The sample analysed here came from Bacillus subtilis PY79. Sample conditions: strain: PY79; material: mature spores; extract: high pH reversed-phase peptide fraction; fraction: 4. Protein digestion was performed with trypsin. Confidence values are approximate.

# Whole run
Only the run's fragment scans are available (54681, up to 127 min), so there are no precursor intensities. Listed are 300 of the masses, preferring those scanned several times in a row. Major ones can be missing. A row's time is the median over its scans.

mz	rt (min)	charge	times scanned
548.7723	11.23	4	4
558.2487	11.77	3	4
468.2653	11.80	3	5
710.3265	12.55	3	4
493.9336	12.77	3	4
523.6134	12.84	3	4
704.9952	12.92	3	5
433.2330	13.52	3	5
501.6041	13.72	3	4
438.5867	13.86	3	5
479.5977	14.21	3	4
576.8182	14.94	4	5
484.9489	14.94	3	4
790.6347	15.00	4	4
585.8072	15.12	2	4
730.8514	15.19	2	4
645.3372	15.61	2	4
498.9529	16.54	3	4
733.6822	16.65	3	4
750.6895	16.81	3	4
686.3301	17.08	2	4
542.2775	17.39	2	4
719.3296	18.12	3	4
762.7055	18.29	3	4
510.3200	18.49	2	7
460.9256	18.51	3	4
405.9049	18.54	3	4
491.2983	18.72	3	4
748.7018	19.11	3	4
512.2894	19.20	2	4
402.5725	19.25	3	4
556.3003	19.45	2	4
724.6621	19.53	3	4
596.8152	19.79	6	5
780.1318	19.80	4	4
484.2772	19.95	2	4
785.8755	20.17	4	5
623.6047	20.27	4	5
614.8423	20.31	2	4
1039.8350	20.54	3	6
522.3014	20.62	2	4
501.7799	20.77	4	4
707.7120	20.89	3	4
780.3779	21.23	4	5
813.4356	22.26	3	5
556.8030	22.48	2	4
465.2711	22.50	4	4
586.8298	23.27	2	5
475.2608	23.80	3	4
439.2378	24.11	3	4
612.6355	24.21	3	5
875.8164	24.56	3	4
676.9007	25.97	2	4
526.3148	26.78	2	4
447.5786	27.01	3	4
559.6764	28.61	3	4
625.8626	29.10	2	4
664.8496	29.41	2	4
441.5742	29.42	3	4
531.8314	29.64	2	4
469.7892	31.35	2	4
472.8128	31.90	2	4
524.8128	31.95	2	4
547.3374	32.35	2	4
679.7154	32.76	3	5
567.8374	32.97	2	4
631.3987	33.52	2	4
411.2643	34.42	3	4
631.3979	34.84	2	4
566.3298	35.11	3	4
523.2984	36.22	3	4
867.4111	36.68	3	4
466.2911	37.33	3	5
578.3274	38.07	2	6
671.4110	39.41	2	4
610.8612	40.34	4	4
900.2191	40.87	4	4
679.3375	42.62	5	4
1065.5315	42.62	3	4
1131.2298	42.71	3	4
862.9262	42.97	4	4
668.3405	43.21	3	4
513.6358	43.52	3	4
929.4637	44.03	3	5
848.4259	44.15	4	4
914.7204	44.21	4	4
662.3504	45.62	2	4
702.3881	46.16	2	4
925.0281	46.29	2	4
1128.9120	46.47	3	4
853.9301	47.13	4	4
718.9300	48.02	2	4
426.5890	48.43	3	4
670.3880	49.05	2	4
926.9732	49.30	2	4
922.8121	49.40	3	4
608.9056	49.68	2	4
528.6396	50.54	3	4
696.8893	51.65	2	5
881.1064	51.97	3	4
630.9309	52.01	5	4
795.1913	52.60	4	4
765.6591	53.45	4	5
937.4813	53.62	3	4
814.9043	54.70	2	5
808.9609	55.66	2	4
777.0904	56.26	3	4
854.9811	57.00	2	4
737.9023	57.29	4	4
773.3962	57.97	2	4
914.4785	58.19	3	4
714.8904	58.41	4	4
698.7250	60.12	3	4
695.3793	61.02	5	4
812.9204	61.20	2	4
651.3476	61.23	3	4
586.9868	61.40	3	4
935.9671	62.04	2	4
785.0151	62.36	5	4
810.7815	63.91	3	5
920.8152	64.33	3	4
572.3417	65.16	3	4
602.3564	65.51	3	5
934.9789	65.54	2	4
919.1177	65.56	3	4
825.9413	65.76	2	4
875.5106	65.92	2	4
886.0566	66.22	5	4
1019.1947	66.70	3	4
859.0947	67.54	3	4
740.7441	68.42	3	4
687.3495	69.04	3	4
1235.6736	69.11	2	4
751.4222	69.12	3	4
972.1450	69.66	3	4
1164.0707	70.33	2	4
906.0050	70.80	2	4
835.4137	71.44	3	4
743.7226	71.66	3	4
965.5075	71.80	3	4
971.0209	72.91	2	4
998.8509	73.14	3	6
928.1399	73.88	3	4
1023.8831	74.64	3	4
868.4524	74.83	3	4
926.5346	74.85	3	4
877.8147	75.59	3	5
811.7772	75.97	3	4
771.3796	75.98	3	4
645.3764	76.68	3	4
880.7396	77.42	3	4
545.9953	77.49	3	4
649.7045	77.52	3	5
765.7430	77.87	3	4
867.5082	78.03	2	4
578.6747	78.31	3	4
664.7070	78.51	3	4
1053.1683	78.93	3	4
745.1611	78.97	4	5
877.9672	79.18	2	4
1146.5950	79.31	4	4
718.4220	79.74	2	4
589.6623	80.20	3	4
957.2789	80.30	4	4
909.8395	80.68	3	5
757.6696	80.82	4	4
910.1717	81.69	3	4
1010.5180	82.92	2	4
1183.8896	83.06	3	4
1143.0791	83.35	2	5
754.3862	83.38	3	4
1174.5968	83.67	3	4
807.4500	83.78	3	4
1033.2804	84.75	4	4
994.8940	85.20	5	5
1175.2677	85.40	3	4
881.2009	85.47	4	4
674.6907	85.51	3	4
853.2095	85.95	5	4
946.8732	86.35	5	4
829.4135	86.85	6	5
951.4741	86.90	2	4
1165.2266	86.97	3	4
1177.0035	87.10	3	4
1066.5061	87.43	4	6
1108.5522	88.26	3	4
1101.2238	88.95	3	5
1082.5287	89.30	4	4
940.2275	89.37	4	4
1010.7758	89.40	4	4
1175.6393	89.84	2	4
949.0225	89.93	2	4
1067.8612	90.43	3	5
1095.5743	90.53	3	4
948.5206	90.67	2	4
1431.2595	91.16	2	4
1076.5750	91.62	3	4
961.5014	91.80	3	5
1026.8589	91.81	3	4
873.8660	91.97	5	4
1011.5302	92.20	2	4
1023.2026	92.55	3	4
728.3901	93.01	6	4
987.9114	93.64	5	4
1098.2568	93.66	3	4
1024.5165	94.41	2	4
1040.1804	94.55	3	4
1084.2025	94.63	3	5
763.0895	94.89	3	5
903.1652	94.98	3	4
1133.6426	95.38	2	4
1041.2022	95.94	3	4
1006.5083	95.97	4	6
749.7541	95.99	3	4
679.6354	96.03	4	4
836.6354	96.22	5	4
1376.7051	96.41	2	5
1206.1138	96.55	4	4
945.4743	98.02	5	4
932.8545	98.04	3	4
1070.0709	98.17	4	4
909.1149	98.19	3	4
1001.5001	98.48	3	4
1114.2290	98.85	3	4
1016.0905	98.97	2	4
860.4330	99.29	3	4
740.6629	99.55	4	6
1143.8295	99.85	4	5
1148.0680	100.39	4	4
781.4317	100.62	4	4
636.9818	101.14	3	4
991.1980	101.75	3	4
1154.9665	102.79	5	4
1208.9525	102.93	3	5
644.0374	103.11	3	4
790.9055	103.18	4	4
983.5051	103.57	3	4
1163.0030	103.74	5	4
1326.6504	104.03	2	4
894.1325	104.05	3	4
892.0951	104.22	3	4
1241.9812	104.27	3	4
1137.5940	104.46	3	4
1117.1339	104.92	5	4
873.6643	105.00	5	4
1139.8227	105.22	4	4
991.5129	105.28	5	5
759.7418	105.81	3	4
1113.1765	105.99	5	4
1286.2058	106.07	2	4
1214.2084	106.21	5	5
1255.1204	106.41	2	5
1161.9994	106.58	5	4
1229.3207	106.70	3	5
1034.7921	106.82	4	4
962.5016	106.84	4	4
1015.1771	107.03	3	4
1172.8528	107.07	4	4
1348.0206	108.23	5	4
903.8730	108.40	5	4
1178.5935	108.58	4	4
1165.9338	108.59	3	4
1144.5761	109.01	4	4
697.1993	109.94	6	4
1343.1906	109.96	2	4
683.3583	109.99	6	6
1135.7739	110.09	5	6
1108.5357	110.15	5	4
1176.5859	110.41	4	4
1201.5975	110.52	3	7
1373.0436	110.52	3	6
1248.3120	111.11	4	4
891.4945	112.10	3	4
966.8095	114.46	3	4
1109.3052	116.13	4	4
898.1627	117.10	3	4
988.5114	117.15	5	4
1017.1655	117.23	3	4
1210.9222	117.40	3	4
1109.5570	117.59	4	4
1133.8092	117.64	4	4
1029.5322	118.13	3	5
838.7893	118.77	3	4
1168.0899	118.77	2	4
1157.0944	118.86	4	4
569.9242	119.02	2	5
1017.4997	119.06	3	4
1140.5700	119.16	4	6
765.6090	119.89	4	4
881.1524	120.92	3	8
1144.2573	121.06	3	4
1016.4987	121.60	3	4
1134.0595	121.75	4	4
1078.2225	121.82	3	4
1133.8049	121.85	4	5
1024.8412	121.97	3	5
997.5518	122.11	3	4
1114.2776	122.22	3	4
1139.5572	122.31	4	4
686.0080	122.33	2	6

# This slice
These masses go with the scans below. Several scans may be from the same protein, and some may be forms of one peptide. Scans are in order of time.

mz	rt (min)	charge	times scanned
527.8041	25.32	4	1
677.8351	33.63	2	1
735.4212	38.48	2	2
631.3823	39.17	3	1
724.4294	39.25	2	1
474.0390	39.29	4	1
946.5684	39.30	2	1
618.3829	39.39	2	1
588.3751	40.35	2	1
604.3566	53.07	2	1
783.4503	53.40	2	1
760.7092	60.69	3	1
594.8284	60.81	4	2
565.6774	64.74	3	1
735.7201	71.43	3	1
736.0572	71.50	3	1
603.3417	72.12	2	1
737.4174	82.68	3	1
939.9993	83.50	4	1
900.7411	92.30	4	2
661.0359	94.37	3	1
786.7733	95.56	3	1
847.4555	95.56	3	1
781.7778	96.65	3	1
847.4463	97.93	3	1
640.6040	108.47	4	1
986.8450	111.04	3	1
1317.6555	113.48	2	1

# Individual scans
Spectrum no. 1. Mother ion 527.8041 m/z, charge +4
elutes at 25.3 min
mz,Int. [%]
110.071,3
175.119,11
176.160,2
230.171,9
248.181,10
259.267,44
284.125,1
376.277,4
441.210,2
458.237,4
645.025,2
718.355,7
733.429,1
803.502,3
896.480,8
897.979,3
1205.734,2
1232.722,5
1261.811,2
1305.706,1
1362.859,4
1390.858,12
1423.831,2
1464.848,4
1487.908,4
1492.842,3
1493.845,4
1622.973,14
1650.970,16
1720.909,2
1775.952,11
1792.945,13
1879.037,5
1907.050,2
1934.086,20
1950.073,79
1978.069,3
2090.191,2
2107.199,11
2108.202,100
Ranking:
1. [TMT6plex]-SK[TMT6plex]ETK[TMT6plex]EPYPADR 99%
From: L-Lysine--8-amino-7-oxononanoate transaminase (bioK, P53555)
Ions assigned: precursor (2108.202), b_11 (1934.086), b_8 (1650.970), a_8 (1622.973), b_6 (1390.858), y_1 (175.119), cleaved tag (230.171), y_6 (718.355), b_7 (1487.908), a_6 (1362.859), y_4 (458.237), b_3 (803.502), b_5 (1261.811), y_4-NH3 (441.210), y_9 (1305.706)

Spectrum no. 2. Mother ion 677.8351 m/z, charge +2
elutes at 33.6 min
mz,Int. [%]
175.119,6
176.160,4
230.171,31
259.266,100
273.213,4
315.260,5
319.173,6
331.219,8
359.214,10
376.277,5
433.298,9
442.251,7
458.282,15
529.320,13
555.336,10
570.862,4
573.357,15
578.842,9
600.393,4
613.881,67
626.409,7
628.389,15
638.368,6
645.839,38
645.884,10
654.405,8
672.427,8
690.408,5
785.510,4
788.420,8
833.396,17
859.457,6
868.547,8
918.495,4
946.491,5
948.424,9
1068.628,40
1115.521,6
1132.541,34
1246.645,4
Ranking:
1. [TMT6plex]-LDAVC[Carbamidomethyl]ASM[Oxidation]SR 90%
From: Ribosome-associated protein quality control protein P2 (rqcP2, P71020)
Ions assigned: precursor-CH4SO^2 (645.839), cleaved tag (230.171), y_8-CH4SO (833.396), b_2 (458.282), b_4 (628.389), b_3 (529.320), y_9-CH4SO (948.424), b_5 (788.420), b_6 (859.457), y_1 (175.119), a_1 (315.260), b_7 (946.491), a_4 (600.393), a_7 (918.495)

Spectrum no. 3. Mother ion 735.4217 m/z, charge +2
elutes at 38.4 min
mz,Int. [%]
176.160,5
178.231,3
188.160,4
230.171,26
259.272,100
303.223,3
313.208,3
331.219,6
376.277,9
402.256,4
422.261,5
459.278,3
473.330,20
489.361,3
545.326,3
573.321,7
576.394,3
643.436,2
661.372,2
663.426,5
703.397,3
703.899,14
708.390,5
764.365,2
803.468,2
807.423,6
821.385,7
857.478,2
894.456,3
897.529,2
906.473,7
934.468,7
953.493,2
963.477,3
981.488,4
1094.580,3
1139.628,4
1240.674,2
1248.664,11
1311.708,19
Ranking:
1. [TMT6plex]-TAGNYASSLK[TMT6plex] 99%
From: Branched-chain-amino-acid aminotransferase 2 (ilvK, P39576)
Ions assigned: cleaved tag (230.171), y_1 (376.277), b_4 (573.321), b_1 (331.219), b_6 (807.423), y_4 (663.426), y_9 (1139.628), b_2 (402.256), b_8 (981.488), a_1 (303.223), b_9 (1094.580), b_7 (894.456), y_2 (489.361), y_3 (576.394), b_3 (459.278), b_8-H2O (963.477), a_4 (545.326), y_6 (897.529), a_8 (953.493)

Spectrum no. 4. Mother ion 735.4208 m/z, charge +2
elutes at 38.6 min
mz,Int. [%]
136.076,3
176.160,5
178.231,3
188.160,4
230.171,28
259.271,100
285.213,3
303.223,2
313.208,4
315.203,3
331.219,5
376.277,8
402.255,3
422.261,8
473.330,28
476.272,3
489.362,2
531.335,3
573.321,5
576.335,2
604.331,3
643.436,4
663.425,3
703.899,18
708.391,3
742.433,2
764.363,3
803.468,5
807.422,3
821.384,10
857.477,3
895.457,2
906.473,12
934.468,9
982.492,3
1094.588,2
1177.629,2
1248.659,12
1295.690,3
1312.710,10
The same precursor as scan 3 and at about the same time. The peaks in common include that scan's b_1, b_2, b_4, b_6, y_1, y_2 and y_4.
Ranking:
1. [TMT6plex]-TAGNYASSLK[TMT6plex] 90%
From: Branched-chain-amino-acid aminotransferase 2 (ilvK, P39576)
Ions assigned: cleaved tag (230.171), y_1 (376.277), b_4 (573.321), b_1 (331.219), b_2 (402.255), b_6 (807.422), imm Y (136.076), y_4 (663.425), a_1 (303.223), y_2 (489.362)

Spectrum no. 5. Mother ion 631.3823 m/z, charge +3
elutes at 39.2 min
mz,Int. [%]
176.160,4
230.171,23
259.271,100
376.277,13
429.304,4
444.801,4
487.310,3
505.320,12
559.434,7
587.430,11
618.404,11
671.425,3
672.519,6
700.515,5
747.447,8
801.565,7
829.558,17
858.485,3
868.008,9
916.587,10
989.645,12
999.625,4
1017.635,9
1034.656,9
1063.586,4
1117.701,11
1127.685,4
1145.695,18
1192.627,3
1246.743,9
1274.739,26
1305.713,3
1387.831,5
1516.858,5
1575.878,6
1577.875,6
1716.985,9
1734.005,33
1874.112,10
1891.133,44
Ranking:
1. [TMT6plex]-K[TMT6plex]IESTQELEK[TMT6plex] 99%
From: Thioredoxin-like protein YtpP (ytpP, O34357)
Ions assigned: b_7 (1274.739), cleaved tag (230.171), b_6 (1145.695), b_3 (829.558), y_1 (376.277), a_5 (989.645), y_2 (505.320), a_6 (1117.701), y_3 (618.404), b_1 (587.430), b_4 (916.587), a_7 (1246.743), b_5 (1017.635), y_4 (747.447), a_3 (801.565), a_1 (559.434), a_2 (672.519), b_8 (1387.831), b_2 (700.515), b_9 (1516.858), b_6-H2O (1127.685), y_7 (1063.586), b_5-H2O (999.625), y_8 (1192.627), y_2-H2O (487.310), y_9 (1305.713), y_5-NH3 (858.485)

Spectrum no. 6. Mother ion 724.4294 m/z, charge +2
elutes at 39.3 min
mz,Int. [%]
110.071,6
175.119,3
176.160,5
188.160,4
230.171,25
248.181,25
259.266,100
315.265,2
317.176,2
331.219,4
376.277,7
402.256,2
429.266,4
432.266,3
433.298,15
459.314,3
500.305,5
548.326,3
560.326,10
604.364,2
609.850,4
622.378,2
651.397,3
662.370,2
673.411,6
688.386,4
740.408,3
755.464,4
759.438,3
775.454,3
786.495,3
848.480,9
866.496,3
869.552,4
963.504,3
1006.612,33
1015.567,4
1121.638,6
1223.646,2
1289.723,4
Ranking:
1. [TMT6plex]-TTQILNN[Deamidated]GK[TMT6plex] 99%
From: Biofilm-surface layer protein A (bslA, P71014)
Ions assigned: cleaved tag (230.171), y_2 (433.298), b_3 (560.326), y_1 (376.277), b_4 (673.411), b_7 (1015.567), b_1 (331.219), y_3 (548.326), b_5 (786.495), b_2 (432.266), y_5 (775.454), y_4 (662.370)

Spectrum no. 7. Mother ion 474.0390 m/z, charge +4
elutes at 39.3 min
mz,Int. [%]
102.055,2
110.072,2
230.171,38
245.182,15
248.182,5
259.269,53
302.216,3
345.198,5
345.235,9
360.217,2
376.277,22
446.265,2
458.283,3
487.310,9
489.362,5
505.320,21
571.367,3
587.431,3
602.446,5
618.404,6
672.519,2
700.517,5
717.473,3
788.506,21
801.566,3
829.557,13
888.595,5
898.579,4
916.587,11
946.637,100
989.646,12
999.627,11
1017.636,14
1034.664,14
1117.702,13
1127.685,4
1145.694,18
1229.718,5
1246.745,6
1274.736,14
Ranking:
1. [TMT6plex]-K[TMT6plex]IESTQELEK[TMT6plex] with an M+1 precursor 99%
From: Thioredoxin-like protein YtpP (ytpP, O34357)
Ions assigned: cleaved tag (230.171), y_1 (376.277), y_2 (505.320), b_6 (1145.694), b_5 (1017.636), b_7 (1274.736), b_3 (829.557), a_6 (1117.702), a_5 (989.646), b_5-H2O (999.627), b_4 (916.587), y_2-H2O (487.310), a_7 (1246.745), y_3 (618.404), b_2 (700.517), a_4 (888.595), b_4-H2O (898.579), b_6-H2O (1127.685), a_3 (801.566), b_1 (587.431), imm E (102.055), a_2 (672.519)

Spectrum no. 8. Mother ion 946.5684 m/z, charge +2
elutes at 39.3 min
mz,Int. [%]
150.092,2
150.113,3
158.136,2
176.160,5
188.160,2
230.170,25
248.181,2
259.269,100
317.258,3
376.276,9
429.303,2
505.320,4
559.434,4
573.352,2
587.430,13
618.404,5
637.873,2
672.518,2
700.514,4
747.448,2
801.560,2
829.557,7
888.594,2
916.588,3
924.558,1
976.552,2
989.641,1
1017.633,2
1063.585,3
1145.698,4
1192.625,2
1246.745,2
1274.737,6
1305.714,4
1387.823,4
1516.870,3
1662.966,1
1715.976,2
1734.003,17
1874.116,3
Same neutral mass as scan 5, at another charge and at about the same time. Recurring here: scan 5's b_9, y_1, y_2, y_3, y_4, y_7, y_8 and y_9.
Ranking:
1. [TMT6plex]-K[TMT6plex]IESTQELEK[TMT6plex] 99%
From: Thioredoxin-like protein YtpP (ytpP, O34357)
Ions assigned: cleaved tag (230.170), b_1 (587.430), y_1 (376.276), b_3 (829.557), b_7 (1274.737), y_3 (618.404), a_1 (559.434), y_2 (505.320), b_2 (700.514), b_6 (1145.698), b_8 (1387.823), y_9 (1305.714), y_7 (1063.585), b_4 (916.588), b_9 (1516.870), y_8 (1192.625), a_3 (801.560), a_7 (1246.745), b_5 (1017.633), a_2 (672.518), y_6 (976.552), y_4 (747.448), b_7^2 (637.873), a_4 (888.594), b_6^2 (573.352), a_5 (989.641)

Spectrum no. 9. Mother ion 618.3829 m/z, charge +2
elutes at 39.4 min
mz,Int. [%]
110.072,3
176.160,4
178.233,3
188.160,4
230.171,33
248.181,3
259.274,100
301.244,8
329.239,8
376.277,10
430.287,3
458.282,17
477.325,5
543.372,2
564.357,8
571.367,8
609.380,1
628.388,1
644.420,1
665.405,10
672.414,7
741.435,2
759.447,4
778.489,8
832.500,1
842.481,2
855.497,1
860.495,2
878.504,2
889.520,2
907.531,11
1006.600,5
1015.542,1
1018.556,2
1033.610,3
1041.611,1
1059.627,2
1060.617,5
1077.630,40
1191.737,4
Ranking:
1. [TMT6plex]-VELTSTK[TMT6plex] 99%
From: Branched-chain-amino-acid aminotransferase 2 (ilvK, P39576)
Ions assigned: cleaved tag (230.171), b_2 (458.282), y_6 (907.531), y_1 (376.277), y_4 (665.405), b_1 (329.239), y_3 (564.357), b_3 (571.367), a_1 (301.244), y_5 (778.489), b_4 (672.414), y_2 (477.325), b_5 (759.447), a_2 (430.287), a_3 (543.372), y_6-H2O (889.520), b_5-H2O (741.435), b_6-H2O (842.481), b_6 (860.495), a_6 (832.500), precursor-H2O^2 (609.380), a_4 (644.420)

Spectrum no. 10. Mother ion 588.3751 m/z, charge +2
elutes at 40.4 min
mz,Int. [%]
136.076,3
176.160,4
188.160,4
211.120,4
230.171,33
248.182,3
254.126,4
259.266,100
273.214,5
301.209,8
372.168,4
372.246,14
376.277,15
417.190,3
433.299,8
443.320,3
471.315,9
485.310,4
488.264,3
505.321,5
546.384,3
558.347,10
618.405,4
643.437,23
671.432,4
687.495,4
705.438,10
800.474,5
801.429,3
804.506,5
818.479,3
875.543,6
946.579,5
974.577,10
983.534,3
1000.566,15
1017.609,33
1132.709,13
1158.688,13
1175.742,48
Ranking:
1. [TMT6plex]-AAVSLEK[TMT6plex] 99%
From: Ribosome-associated protein quality control protein P2 (rqcP2, P71020)
Ions assigned: precursor (1175.742), cleaved tag (230.171), a_5 (643.437), y_1 (376.277), b_2 (372.246), y_4 (705.438), b_4 (558.347), b_3 (471.315), b_1 (301.209), y_6 (875.543), a_1 (273.214), y_2 (505.321), y_5 (804.506), b_6 (800.474), b_5 (671.432), y_3 (618.405), a_3 (443.320)

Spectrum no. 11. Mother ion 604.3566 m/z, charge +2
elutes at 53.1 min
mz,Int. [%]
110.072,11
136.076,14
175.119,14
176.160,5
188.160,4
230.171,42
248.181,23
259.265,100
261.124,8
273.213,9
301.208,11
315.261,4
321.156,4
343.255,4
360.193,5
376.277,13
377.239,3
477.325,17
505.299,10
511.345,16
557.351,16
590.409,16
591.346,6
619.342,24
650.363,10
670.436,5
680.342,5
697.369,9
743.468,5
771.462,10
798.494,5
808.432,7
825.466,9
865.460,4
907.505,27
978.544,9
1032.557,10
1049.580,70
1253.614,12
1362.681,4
Ranking:
1. [TMT6plex]-APIPYVYR 99%
From: L-Lysine--8-amino-7-oxononanoate transaminase (bioK, P53555)
Ions assigned: cleaved tag (230.171), y_7 (907.505), b_3 (511.345), imm Y (136.076), y_1 (175.119), b_1 (301.208), b_5 (771.462), y_5 (697.369), a_1 (273.213), internal PYV (360.193), y_5-NH3 (680.342), a_5 (743.468), y_2-NH3 (321.156)
Probably mixed in: [TMT6plex]-LVDIQYAR (2+, m/z 603.86): b_3 (557.351), y_5 (650.363), b_4 (670.436), b_5 (798.494)

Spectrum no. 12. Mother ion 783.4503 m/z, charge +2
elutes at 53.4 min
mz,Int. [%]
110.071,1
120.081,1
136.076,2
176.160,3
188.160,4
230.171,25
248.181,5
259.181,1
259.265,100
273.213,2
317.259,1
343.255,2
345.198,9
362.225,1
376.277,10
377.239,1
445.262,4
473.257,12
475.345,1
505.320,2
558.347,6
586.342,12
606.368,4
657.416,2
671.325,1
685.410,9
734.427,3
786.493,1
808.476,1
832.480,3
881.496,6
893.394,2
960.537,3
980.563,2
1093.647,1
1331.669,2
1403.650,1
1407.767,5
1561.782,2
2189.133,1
Ranking:
1. [TMT6plex]-LDQVVYNEK[TMT6plex] 80%
From: NisI/SpaI family lantibiotic immunity lipoprotein (J5227_04625, A0A0D1I9Q9), if the peptide is right
Ions assigned: cleaved tag (230.171), b_3 (586.342), y_1 (376.277), b_4 (685.410), a_3 (558.347), y_5 (881.496), y_6 (980.563), y_2 (505.320), a_4 (657.416), imm Y (136.076), b_1 (343.255)

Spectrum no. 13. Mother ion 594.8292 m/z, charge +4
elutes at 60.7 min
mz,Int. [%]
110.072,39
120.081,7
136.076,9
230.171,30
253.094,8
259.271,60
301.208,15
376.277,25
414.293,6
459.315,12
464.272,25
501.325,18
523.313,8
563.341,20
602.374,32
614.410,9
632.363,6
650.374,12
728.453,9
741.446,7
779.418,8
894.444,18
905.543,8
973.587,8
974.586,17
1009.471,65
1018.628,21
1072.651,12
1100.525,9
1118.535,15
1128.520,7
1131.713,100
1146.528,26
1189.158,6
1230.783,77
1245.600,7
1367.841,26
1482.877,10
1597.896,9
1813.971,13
Ranking:
1. [TMT6plex]-AYVSEDDHVLLFRPEK[TMT6plex] 99%
From: Branched-chain-amino-acid aminotransferase 2 (ilvK, P39576)
Ions assigned: y_7 (1131.713), y_8 (1230.783), b_7 (1009.471), imm H (110.072), y_3 (602.374), cleaved tag (230.171), y_9 (1367.841), b_8 (1146.528), y_1 (376.277), b_2 (464.272), y_6 (1018.628), b_3 (563.341), b_6 (894.444), b_1 (301.208), a_8 (1118.535), y_13 (1813.971), b_4 (650.374), y_10 (1482.877), y_11 (1597.896), imm Y (136.076), y_5 (905.543), internal DH (253.094), b_5 (779.418), imm F (120.081), y_4-NH3 (741.446), b_8-H2O (1128.520), b_9 (1245.600), b_4-H2O (632.363)

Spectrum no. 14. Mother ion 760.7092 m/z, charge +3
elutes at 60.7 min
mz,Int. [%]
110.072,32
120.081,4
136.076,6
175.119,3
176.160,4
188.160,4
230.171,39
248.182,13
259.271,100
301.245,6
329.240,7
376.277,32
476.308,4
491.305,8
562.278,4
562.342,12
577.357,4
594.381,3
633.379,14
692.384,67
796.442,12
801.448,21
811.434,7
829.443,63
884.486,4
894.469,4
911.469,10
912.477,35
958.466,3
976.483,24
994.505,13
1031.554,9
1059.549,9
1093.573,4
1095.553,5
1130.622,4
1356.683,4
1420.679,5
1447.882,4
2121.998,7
Ranking:
1. [TMT6plex]-VFTDHM[Oxidation]FVM[Oxidation]DYAADK[TMT6plex] 99%
From: Branched-chain-amino-acid aminotransferase 2 (ilvK, P39576)
Ions assigned: b_4 (692.384), b_5 (829.443), cleaved tag (230.171), b_6-CH4SO (912.477), y_1 (376.277), imm H (110.072), b_6 (976.483), a_5 (801.448), y_4 (633.379), y_7-CH4SO (994.505), y_3 (562.342), y_5 (796.442), y_6 (911.469), b_7-CH4SO (1059.549), y_2 (491.305), b_5-H2O (811.434), b_1 (329.240), imm Y (136.076), a_1 (301.245), b_10-CH4SO (1420.679), y_8-CH4SO (1093.573), b_7^2 (562.278), b_2 (476.308), b_3 (577.357), imm F (120.081), b_6-H2O (958.466)

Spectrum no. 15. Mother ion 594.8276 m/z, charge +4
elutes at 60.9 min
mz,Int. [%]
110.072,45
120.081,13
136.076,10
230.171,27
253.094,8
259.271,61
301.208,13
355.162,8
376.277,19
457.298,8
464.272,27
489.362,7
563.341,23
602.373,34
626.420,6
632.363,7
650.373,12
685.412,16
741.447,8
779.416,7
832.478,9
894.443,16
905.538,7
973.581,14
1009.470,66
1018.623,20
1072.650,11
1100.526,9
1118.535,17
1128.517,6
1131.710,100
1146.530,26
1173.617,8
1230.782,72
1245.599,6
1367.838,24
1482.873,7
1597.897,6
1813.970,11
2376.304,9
The same precursor as scan 13 and at about the same time. Recurring here: that scan's y_5, y_6, y_7, y_8, y_9, y_10, y_11 and y_13.
Ranking:
1. [TMT6plex]-AYVSEDDHVLLFRPEK[TMT6plex] 99%
From: Branched-chain-amino-acid aminotransferase 2 (ilvK, P39576)
Ions assigned: y_7 (1131.710), y_8 (1230.782), b_7 (1009.470), imm H (110.072), y_3 (602.373), cleaved tag (230.171), b_2 (464.272), b_8 (1146.530), y_9 (1367.838), b_3 (563.341), y_6 (1018.623), y_1 (376.277), a_8 (1118.535), b_6 (894.443), b_1 (301.208), imm F (120.081), b_4 (650.373), y_13 (1813.970), imm Y (136.076), precursor (2376.304), y_4-NH3 (741.447), internal DH (253.094), y_5 (905.538), b_5 (779.416), b_4-H2O (632.363), y_10 (1482.873), b_8-H2O (1128.517), b_9 (1245.599), y_11 (1597.897)

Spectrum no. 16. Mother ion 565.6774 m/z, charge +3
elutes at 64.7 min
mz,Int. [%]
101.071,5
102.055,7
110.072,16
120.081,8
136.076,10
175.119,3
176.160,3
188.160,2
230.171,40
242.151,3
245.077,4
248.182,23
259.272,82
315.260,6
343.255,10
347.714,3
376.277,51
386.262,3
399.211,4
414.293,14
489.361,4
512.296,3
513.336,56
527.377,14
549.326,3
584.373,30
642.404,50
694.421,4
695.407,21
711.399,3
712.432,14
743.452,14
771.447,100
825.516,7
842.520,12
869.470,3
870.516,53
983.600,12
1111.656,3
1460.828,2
Ranking:
1. [TMT6plex]-IAIDEVIQAHK[TMT6plex] 99%
From: Branched-chain-amino-acid aminotransferase 2 (ilvK, P39576)
Ions assigned: b_5 (771.447), y_2 (513.336), b_6 (870.516), y_1 (376.277), b_4 (642.404), cleaved tag (230.171), y_3 (584.373), y_4-NH3 (695.407), imm H (110.072), b_2 (414.293), b_3 (527.377), y_4 (712.432), a_5 (743.452), a_6 (842.520), b_7 (983.600), b_1 (343.255), imm E (102.055), y_5 (825.516), a_1 (315.260), imm Q (101.071), internal DE (245.077), y_4-H2O (694.421), b_8 (1111.656), internal IQ (242.151)

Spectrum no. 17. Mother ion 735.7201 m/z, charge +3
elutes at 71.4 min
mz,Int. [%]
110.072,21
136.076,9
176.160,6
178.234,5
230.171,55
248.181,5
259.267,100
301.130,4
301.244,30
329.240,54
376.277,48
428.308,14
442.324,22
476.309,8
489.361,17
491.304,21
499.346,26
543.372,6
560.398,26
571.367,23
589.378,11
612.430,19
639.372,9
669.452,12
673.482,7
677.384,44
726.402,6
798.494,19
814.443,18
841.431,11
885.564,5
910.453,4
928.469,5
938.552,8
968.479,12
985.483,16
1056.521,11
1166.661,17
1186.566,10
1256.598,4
Ranking:
1. [TMT6plex]-VFYSDSGAEAM[Oxidation]EIALK[TMT6plex] 99%
From: L-Lysine--8-amino-7-oxononanoate transaminase (bioK, P53555)
Ions assigned: cleaved tag (230.171), b_1 (329.240), y_1 (376.277), a_1 (301.244), y_3 (560.398), y_2 (489.361), b_7 (985.483), b_5 (841.431), b_8 (1056.521), b_3 (639.372), imm Y (136.076), b_2 (476.309), y_4 (673.482), y_3-NH3 (543.372), b_4 (726.402), b_6 (928.469), y_6-CH4SO (885.564), b_6-H2O (910.453), b_10 (1256.598)

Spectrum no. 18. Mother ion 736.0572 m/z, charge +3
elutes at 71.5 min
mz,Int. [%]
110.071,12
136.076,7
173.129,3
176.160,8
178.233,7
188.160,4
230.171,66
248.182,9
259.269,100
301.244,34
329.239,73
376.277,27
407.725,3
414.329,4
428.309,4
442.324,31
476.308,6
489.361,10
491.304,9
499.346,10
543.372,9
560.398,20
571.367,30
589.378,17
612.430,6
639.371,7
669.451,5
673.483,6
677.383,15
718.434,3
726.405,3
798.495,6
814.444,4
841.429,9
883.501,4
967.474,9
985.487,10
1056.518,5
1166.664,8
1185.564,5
Ranking:
1. [TMT6plex]-VFYSDSGAEAM[Oxidation]EIALK[TMT6plex] with an M+1 precursor 99%
From: L-Lysine--8-amino-7-oxononanoate transaminase (bioK, P53555)
Ions assigned: b_1 (329.239), cleaved tag (230.171), a_1 (301.244), y_1 (376.277), y_3 (560.398), y_2 (489.361), b_7 (985.487), y_3-NH3 (543.372), b_7-H2O (967.474), b_5 (841.429), imm Y (136.076), b_3 (639.371), b_2 (476.308), y_4 (673.483), b_9 (1185.564), b_8 (1056.518), b_4 (726.405)

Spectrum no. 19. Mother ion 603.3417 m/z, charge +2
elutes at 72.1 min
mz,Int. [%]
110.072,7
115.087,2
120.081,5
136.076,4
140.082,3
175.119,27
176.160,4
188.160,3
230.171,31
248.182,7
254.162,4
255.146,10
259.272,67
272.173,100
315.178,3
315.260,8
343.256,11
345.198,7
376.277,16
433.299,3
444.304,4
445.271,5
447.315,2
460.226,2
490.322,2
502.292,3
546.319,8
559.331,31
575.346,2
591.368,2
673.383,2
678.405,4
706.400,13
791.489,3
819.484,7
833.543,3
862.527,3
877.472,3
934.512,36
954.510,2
Ranking:
1. [TMT6plex]-LTDFLDPR 99%
From: Ribosome-associated protein quality control protein P2 (rqcP2, P71020)
Ions assigned: y_2 (272.173), b_6 (934.512), b_3 (559.331), cleaved tag (230.171), y_1 (175.119), b_4 (706.400), b_1 (343.256), y_2-NH3 (255.146), a_1 (315.260), b_5 (819.484), imm F (120.081), y_2-H2O (254.162), b_2 (444.304), a_4 (678.405), a_5 (791.489), y_5-H2O^2 (315.178)

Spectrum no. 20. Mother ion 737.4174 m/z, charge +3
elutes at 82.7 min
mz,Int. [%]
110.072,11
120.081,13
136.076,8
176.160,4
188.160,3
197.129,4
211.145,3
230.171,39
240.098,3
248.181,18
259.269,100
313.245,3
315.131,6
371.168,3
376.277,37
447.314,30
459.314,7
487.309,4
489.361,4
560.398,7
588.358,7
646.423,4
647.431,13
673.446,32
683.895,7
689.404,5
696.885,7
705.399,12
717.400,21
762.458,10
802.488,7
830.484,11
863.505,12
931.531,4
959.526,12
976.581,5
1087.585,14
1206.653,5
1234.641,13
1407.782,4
Ranking:
1. TK[TMT6plex]EEIEQFLTDSLAK[TMT6plex] 99%
From: Thioredoxin-like protein YtpP (ytpP, O34357)
Ions assigned: cleaved tag (230.171), y_1 (376.277), y_2 (447.314), b_4 (717.400), b_7 (1087.585), imm F (120.081), y_4 (647.431), y_6 (863.505), b_6 (959.526), b_5 (830.484), y_5 (762.458), y_3 (560.398), b_3 (588.358), b_2 (459.314), a_5 (802.488), y_7 (976.581), a_4 (689.404), a_6 (931.531), internal K[TMT6plex]E (487.309)

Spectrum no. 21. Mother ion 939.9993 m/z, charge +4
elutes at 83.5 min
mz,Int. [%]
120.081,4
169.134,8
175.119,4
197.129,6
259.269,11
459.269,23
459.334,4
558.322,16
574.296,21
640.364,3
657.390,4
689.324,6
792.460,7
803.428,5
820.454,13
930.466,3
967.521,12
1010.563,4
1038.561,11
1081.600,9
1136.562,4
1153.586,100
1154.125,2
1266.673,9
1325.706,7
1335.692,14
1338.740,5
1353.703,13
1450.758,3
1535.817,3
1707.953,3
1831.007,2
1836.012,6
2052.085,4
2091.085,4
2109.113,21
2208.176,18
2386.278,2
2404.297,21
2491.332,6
Ranking:
1. [TMT6plex]-RGDVYFADLSPVVGSEQGGVRPVLVIQN[Deamidated]DIGNR 98%
From: Endoribonuclease EndoA (ndoA, P96622)
Ions assigned: b_8 (1153.586), y_4 (459.269), y_20 (2109.113), y_23 (2404.297), y_5 (574.296), y_21 (2208.176), b_3 (558.322), b_10-H2O (1335.692), b_10 (1353.703), b_5 (820.454), b_6 (967.521), b_7 (1038.561), b_9 (1266.673), internal PV-CO (169.134), a_10 (1325.706), a_5 (792.460), y_24 (2491.332), y_6 (689.324), internal PV (197.129), y_17 (1836.012), y_12 (1338.740), b_5-NH3 (803.428), y_1 (175.119), b_4 (657.390), imm F (120.081), b_8-NH3 (1136.562), y_19 (2052.085), a_7 (1010.563), y_20-H2O (2091.085), y_16 (1707.953), b_4-NH3 (640.364), y_8 (930.466), b_11 (1450.758), y_23-H2O (2386.278), y_22^2 (1154.125)

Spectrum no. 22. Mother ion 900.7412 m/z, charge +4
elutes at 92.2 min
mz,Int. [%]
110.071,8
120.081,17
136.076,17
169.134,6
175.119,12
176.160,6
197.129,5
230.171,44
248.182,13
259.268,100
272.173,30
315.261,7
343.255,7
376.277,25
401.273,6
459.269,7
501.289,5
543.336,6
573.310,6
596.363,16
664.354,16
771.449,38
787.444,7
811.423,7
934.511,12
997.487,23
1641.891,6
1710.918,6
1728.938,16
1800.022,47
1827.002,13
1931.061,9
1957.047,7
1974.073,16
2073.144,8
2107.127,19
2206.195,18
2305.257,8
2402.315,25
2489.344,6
Ranking:
1. [TMT6plex]-GDVYFADLSPVVGSEQGGVRPVLVIQNDIGNR 60%
From: Endoribonuclease EndoA (ndoA, P96622), if the peptide is right
Ions assigned: cleaved tag (230.171), b_7 (997.487), imm F (120.081), imm Y (136.076), b_4 (664.354), y_1 (175.119), y_4 (459.269), b_5 (811.423), b_3 (501.289)

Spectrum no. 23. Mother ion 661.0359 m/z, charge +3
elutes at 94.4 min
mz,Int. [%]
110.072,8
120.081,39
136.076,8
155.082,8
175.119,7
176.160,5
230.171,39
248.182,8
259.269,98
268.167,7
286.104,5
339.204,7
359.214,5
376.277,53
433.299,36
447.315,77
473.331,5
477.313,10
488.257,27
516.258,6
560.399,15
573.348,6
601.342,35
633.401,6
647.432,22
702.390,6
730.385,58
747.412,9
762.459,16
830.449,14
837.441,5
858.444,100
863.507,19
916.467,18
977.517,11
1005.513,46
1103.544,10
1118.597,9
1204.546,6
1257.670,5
Relative to scan 20, the neutral mass is about 229.14 Da lighter. Recurring here: scan 20's y_1, y_2, y_3, y_4, y_5 and y_6. Moved by the same mass: scan 20's b_3 to 359.214 (b_1 here), b_4 to 488.257 (b_2 here), b_5 to 601.342 (b_3 here), b_6 to 730.385 (b_4 here), b_7 to 858.444 (b_5 here).
Ranking:
1. [TMT6plex]-EEIEQFLTDSLAK[TMT6plex] 99%
From: Thioredoxin-like protein YtpP (ytpP, O34357)
Ions assigned: b_5 (858.444), y_2 (447.315), b_4 (730.385), y_1 (376.277), b_6 (1005.513), cleaved tag (230.171), imm F (120.081), b_3 (601.342), b_2 (488.257), y_4 (647.432), y_6 (863.507), y_5 (762.459), y_3 (560.399), a_5 (830.449), a_6 (977.517), b_7 (1118.597), a_4 (702.390), a_3 (573.348), b_1 (359.214)

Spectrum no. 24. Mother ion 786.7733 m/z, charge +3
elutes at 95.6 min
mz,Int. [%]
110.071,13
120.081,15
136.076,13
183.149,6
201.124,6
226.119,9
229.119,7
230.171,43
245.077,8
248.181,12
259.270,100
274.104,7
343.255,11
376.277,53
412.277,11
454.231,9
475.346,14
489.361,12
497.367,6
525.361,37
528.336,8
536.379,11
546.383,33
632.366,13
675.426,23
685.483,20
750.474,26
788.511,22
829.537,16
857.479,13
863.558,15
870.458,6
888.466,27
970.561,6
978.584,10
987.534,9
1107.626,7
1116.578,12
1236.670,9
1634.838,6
Ranking: unassigned

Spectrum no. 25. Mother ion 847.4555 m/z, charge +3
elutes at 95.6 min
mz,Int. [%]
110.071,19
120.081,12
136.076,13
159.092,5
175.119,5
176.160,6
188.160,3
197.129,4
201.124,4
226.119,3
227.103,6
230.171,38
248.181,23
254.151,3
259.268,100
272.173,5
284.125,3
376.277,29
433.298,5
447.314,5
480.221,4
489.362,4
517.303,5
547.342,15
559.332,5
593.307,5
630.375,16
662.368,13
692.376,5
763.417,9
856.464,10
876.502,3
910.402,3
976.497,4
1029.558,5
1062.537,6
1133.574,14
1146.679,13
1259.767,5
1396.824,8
Ranking:
1. [TMT6plex]-GAVADEFGWTTEVAALTESK[TMT6plex] 60%
2. [TMT6plex]-LVHEVTTSNSDLTYVEFK[TMT6plex] 5%
From: Branched-chain-amino-acid aminotransferase 2 (ilvK, P39576), if the peptide is right
Ions assigned (best match): cleaved tag (230.171), y_1 (376.277), imm F (120.081), imm W (159.092), b_8 (976.497)

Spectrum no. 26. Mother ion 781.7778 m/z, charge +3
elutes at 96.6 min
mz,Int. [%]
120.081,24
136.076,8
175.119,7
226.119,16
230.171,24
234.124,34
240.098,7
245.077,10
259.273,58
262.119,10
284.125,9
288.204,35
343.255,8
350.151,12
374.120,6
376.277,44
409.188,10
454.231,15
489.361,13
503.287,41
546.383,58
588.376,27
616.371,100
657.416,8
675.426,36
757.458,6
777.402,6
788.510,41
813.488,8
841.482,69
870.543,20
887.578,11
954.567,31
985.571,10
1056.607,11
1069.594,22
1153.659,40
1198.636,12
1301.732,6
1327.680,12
Ranking:
1. [TMT6plex]-LC[Carbamidomethyl]IPQIDEEQVLEGLK[TMT6plex] with an M+1 precursor 99%
From: Branched-chain-amino-acid aminotransferase 2 (ilvK, P39576)
Ions assigned: b_3 (616.371), b_5 (841.482), y_3 (546.383), y_1 (376.277), b_2 (503.287), y_5 (788.510), y_4 (675.426), b_6 (954.567), a_3 (588.376), cleaved tag (230.171), b_7 (1069.594), internal PQ (226.119), internal PQID (454.231), y_2 (489.361), b_8 (1198.636), b_9 (1327.680), y_6 (887.578), internal DE (245.077), b_1 (343.255), a_5 (813.488), y_4-H2O (657.416), internal DEE (374.120)

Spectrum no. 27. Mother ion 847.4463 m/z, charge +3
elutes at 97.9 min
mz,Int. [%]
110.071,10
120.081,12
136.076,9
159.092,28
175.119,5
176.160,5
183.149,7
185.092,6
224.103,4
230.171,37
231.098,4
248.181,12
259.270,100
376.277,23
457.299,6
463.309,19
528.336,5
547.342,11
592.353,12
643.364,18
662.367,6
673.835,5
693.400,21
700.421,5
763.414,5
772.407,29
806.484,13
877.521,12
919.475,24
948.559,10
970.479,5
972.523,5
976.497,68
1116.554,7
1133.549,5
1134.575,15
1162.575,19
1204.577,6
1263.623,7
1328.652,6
Ranking:
1. [TMT6plex]-GAVADEFGWTTEVAALTESK[TMT6plex] 99%
From: Branched-chain-amino-acid aminotransferase 2 (ilvK, P39576)
Ions assigned: b_8 (976.497), cleaved tag (230.171), b_6 (772.407), imm W (159.092), b_7 (919.475), y_1 (376.277), y_4 (693.400), b_9 (1162.575), y_2 (463.309), b_5 (643.364), a_9 (1134.575), y_5 (806.484), y_6 (877.521), imm F (120.081), y_3 (592.353), y_7 (948.559), b_10 (1263.623), b_3 (457.299), b_4 (528.336), internal TE (231.098)

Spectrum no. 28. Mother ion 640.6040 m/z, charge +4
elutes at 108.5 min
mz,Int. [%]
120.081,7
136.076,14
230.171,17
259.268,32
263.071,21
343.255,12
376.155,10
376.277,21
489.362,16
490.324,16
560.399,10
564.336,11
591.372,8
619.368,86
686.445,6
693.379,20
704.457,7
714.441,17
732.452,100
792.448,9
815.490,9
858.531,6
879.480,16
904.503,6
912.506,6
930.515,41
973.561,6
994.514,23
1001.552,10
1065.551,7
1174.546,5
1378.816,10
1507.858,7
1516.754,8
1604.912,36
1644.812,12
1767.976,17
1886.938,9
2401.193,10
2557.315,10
Compared with scan 17, this peptide measures about 354.25 Da heavier. Shared peaks include that scan's y_1, y_2 and y_3.
Ranking:
1. [TMT6plex]-LTRVFYSDSGAEAMEIALK[TMT6plex] 85%
From: L-Lysine--8-amino-7-oxononanoate transaminase (bioK, P53555)
Ions assigned: y_1 (376.277), cleaved tag (230.171), y_2 (489.362), imm Y (136.076), b_1 (343.255), y_3 (560.399), b_15 (1886.938), imm F (120.081)

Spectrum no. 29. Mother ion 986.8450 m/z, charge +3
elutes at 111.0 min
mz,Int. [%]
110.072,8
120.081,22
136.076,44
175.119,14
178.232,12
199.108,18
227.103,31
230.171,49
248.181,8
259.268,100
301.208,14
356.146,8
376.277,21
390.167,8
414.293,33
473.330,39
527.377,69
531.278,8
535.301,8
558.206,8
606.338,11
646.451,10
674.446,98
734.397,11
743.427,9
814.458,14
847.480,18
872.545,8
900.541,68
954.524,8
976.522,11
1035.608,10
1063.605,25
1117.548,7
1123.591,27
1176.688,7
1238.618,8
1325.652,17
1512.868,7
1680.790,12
Ranking:
1. [TMT6plex]-AILFPEYITPEESDFELQAFNVR with an M+1 precursor 99%
From: Ribosome-associated protein quality control protein P2 (rqcP2, P71020)
Ions assigned: b_4 (674.446), b_3 (527.377), b_6 (900.541), cleaved tag (230.171), imm Y (136.076), b_2 (414.293), internal PE (227.103), y_9 (1123.591), b_7 (1063.605), imm F (120.081), y_7 (847.480), internal TP (199.108), y_11 (1325.652), b_1 (301.208), y_1 (175.119), y_14 (1680.790), y_6 (734.397), y_5 (606.338), y_8 (976.522), a_4 (646.451), a_7 (1035.608), internal PEE (356.146), internal PEESD (558.206), a_6 (872.545), internal PEY (390.167), y_4 (535.301), y_10 (1238.618), b_8 (1176.688)

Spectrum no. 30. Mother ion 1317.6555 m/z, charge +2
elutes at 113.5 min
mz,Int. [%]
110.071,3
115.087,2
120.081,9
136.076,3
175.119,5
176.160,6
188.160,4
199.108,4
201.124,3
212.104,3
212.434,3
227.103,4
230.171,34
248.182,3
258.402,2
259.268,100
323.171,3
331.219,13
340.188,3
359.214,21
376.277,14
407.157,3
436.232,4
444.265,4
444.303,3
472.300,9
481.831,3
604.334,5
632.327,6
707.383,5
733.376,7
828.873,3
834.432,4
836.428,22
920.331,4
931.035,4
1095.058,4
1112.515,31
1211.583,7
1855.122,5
Ranking:
1. [TMT6plex]-ELC[Carbamidomethyl]TTYDVLM[Oxidation]IVDEVATGFGR 99%
From: L-Lysine--8-amino-7-oxononanoate transaminase (bioK, P53555)
Ions assigned: cleaved tag (230.171), b_7 (1112.515), y_8 (836.428), b_1 (359.214), a_1 (331.219), imm F (120.081), b_2 (472.300), b_8 (1211.583), b_4 (733.376), b_3 (632.327), y_7 (707.383), a_3 (604.334), y_1 (175.119), b_5 (834.432), y_4 (436.232), imm Y (136.076), a_2 (444.303)

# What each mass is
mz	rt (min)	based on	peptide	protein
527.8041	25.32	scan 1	[TMT6plex]-SK[TMT6plex]ETK[TMT6plex]EPYPADR	bioK
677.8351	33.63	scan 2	[TMT6plex]-LDAVC[Carbamidomethyl]ASM[Oxidation]SR	rqcP2
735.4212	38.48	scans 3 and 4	[TMT6plex]-TAGNYASSLK[TMT6plex]	ilvK
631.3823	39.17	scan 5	[TMT6plex]-K[TMT6plex]IESTQELEK[TMT6plex]	ytpP
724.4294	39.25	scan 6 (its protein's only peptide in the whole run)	[TMT6plex]-TTQILNN[Deamidated]GK[TMT6plex]	bslA (rests on one peptide)
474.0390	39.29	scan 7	[TMT6plex]-K[TMT6plex]IESTQELEK[TMT6plex] with an M+1 precursor	ytpP
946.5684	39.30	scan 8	[TMT6plex]-K[TMT6plex]IESTQELEK[TMT6plex]	ytpP
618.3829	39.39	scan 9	[TMT6plex]-VELTSTK[TMT6plex]	ilvK
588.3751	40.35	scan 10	[TMT6plex]-AAVSLEK[TMT6plex]	rqcP2
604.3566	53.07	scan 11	[TMT6plex]-APIPYVYR	bioK
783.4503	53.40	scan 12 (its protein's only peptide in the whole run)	[TMT6plex]-LDQVVYNEK[TMT6plex] (uncertain)	NisI/SpaI family lantibiotic immunity lipoprotein (A0A0D1I9Q9), if the peptide is right (rests on one peptide)
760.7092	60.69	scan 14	[TMT6plex]-VFTDHM[Oxidation]FVM[Oxidation]DYAADK[TMT6plex]	ilvK
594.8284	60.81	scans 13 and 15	[TMT6plex]-AYVSEDDHVLLFRPEK[TMT6plex]	ilvK
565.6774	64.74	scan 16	[TMT6plex]-IAIDEVIQAHK[TMT6plex]	ilvK
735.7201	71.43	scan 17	[TMT6plex]-VFYSDSGAEAM[Oxidation]EIALK[TMT6plex]	bioK
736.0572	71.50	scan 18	[TMT6plex]-VFYSDSGAEAM[Oxidation]EIALK[TMT6plex] with an M+1 precursor	bioK
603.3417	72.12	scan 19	[TMT6plex]-LTDFLDPR	rqcP2
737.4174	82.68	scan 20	TK[TMT6plex]EEIEQFLTDSLAK[TMT6plex]	ytpP
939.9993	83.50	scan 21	[TMT6plex]-RGDVYFADLSPVVGSEQGGVRPVLVIQN[Deamidated]DIGNR	ndoA
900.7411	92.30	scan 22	[TMT6plex]-GDVYFADLSPVVGSEQGGVRPVLVIQNDIGNR (uncertain)	ndoA, if the peptide is right
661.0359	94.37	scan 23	[TMT6plex]-EEIEQFLTDSLAK[TMT6plex]	ytpP
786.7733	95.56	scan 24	unlabelled	-
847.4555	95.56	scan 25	[TMT6plex]-GAVADEFGWTTEVAALTESK[TMT6plex] (uncertain)	ilvK, if the peptide is right
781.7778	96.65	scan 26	[TMT6plex]-LC[Carbamidomethyl]IPQIDEEQVLEGLK[TMT6plex] with an M+1 precursor	ilvK
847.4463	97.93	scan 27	[TMT6plex]-GAVADEFGWTTEVAALTESK[TMT6plex]	ilvK
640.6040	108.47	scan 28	[TMT6plex]-LTRVFYSDSGAEAMEIALK[TMT6plex]	bioK
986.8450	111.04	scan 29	[TMT6plex]-AILFPEYITPEESDFELQAFNVR with an M+1 precursor	rqcP2
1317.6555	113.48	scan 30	[TMT6plex]-ELC[Carbamidomethyl]TTYDVLM[Oxidation]IVDEVATGFGR	bioK

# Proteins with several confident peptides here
- Scans 1, 11, 17, 18, 28 and 30: 5 peptides of L-Lysine--8-amino-7-oxononanoate transaminase (bioK, P53555). These scans cover residues 104-122, 176-183, 239-259 and 381-392 of its 448 residues.
- Scans 2, 10, 19 and 29: 4 peptides of Ribosome-associated protein quality control protein P2 (rqcP2, P71020). These scans cover residues 34-41, 71-93, 152-158 and 183-192 of its 257 residues.
- Scans 3, 4, 9, 13, 14, 15, 16, 26 and 27: 7 peptides of Branched-chain-amino-acid aminotransferase 2 (ilvK, P39576). These scans cover residues 8-14, 28-42, 76-91, 103-118, 198-207, 281-291 and 344-363 of its 363 residues. Scan 25 may belong here too.
- Scans 5, 7, 8, 20 and 23: 3 peptides of Thioredoxin-like protein YtpP (ytpP, O34357). These scans cover residues 3-12 and 92-106 of its 107 residues.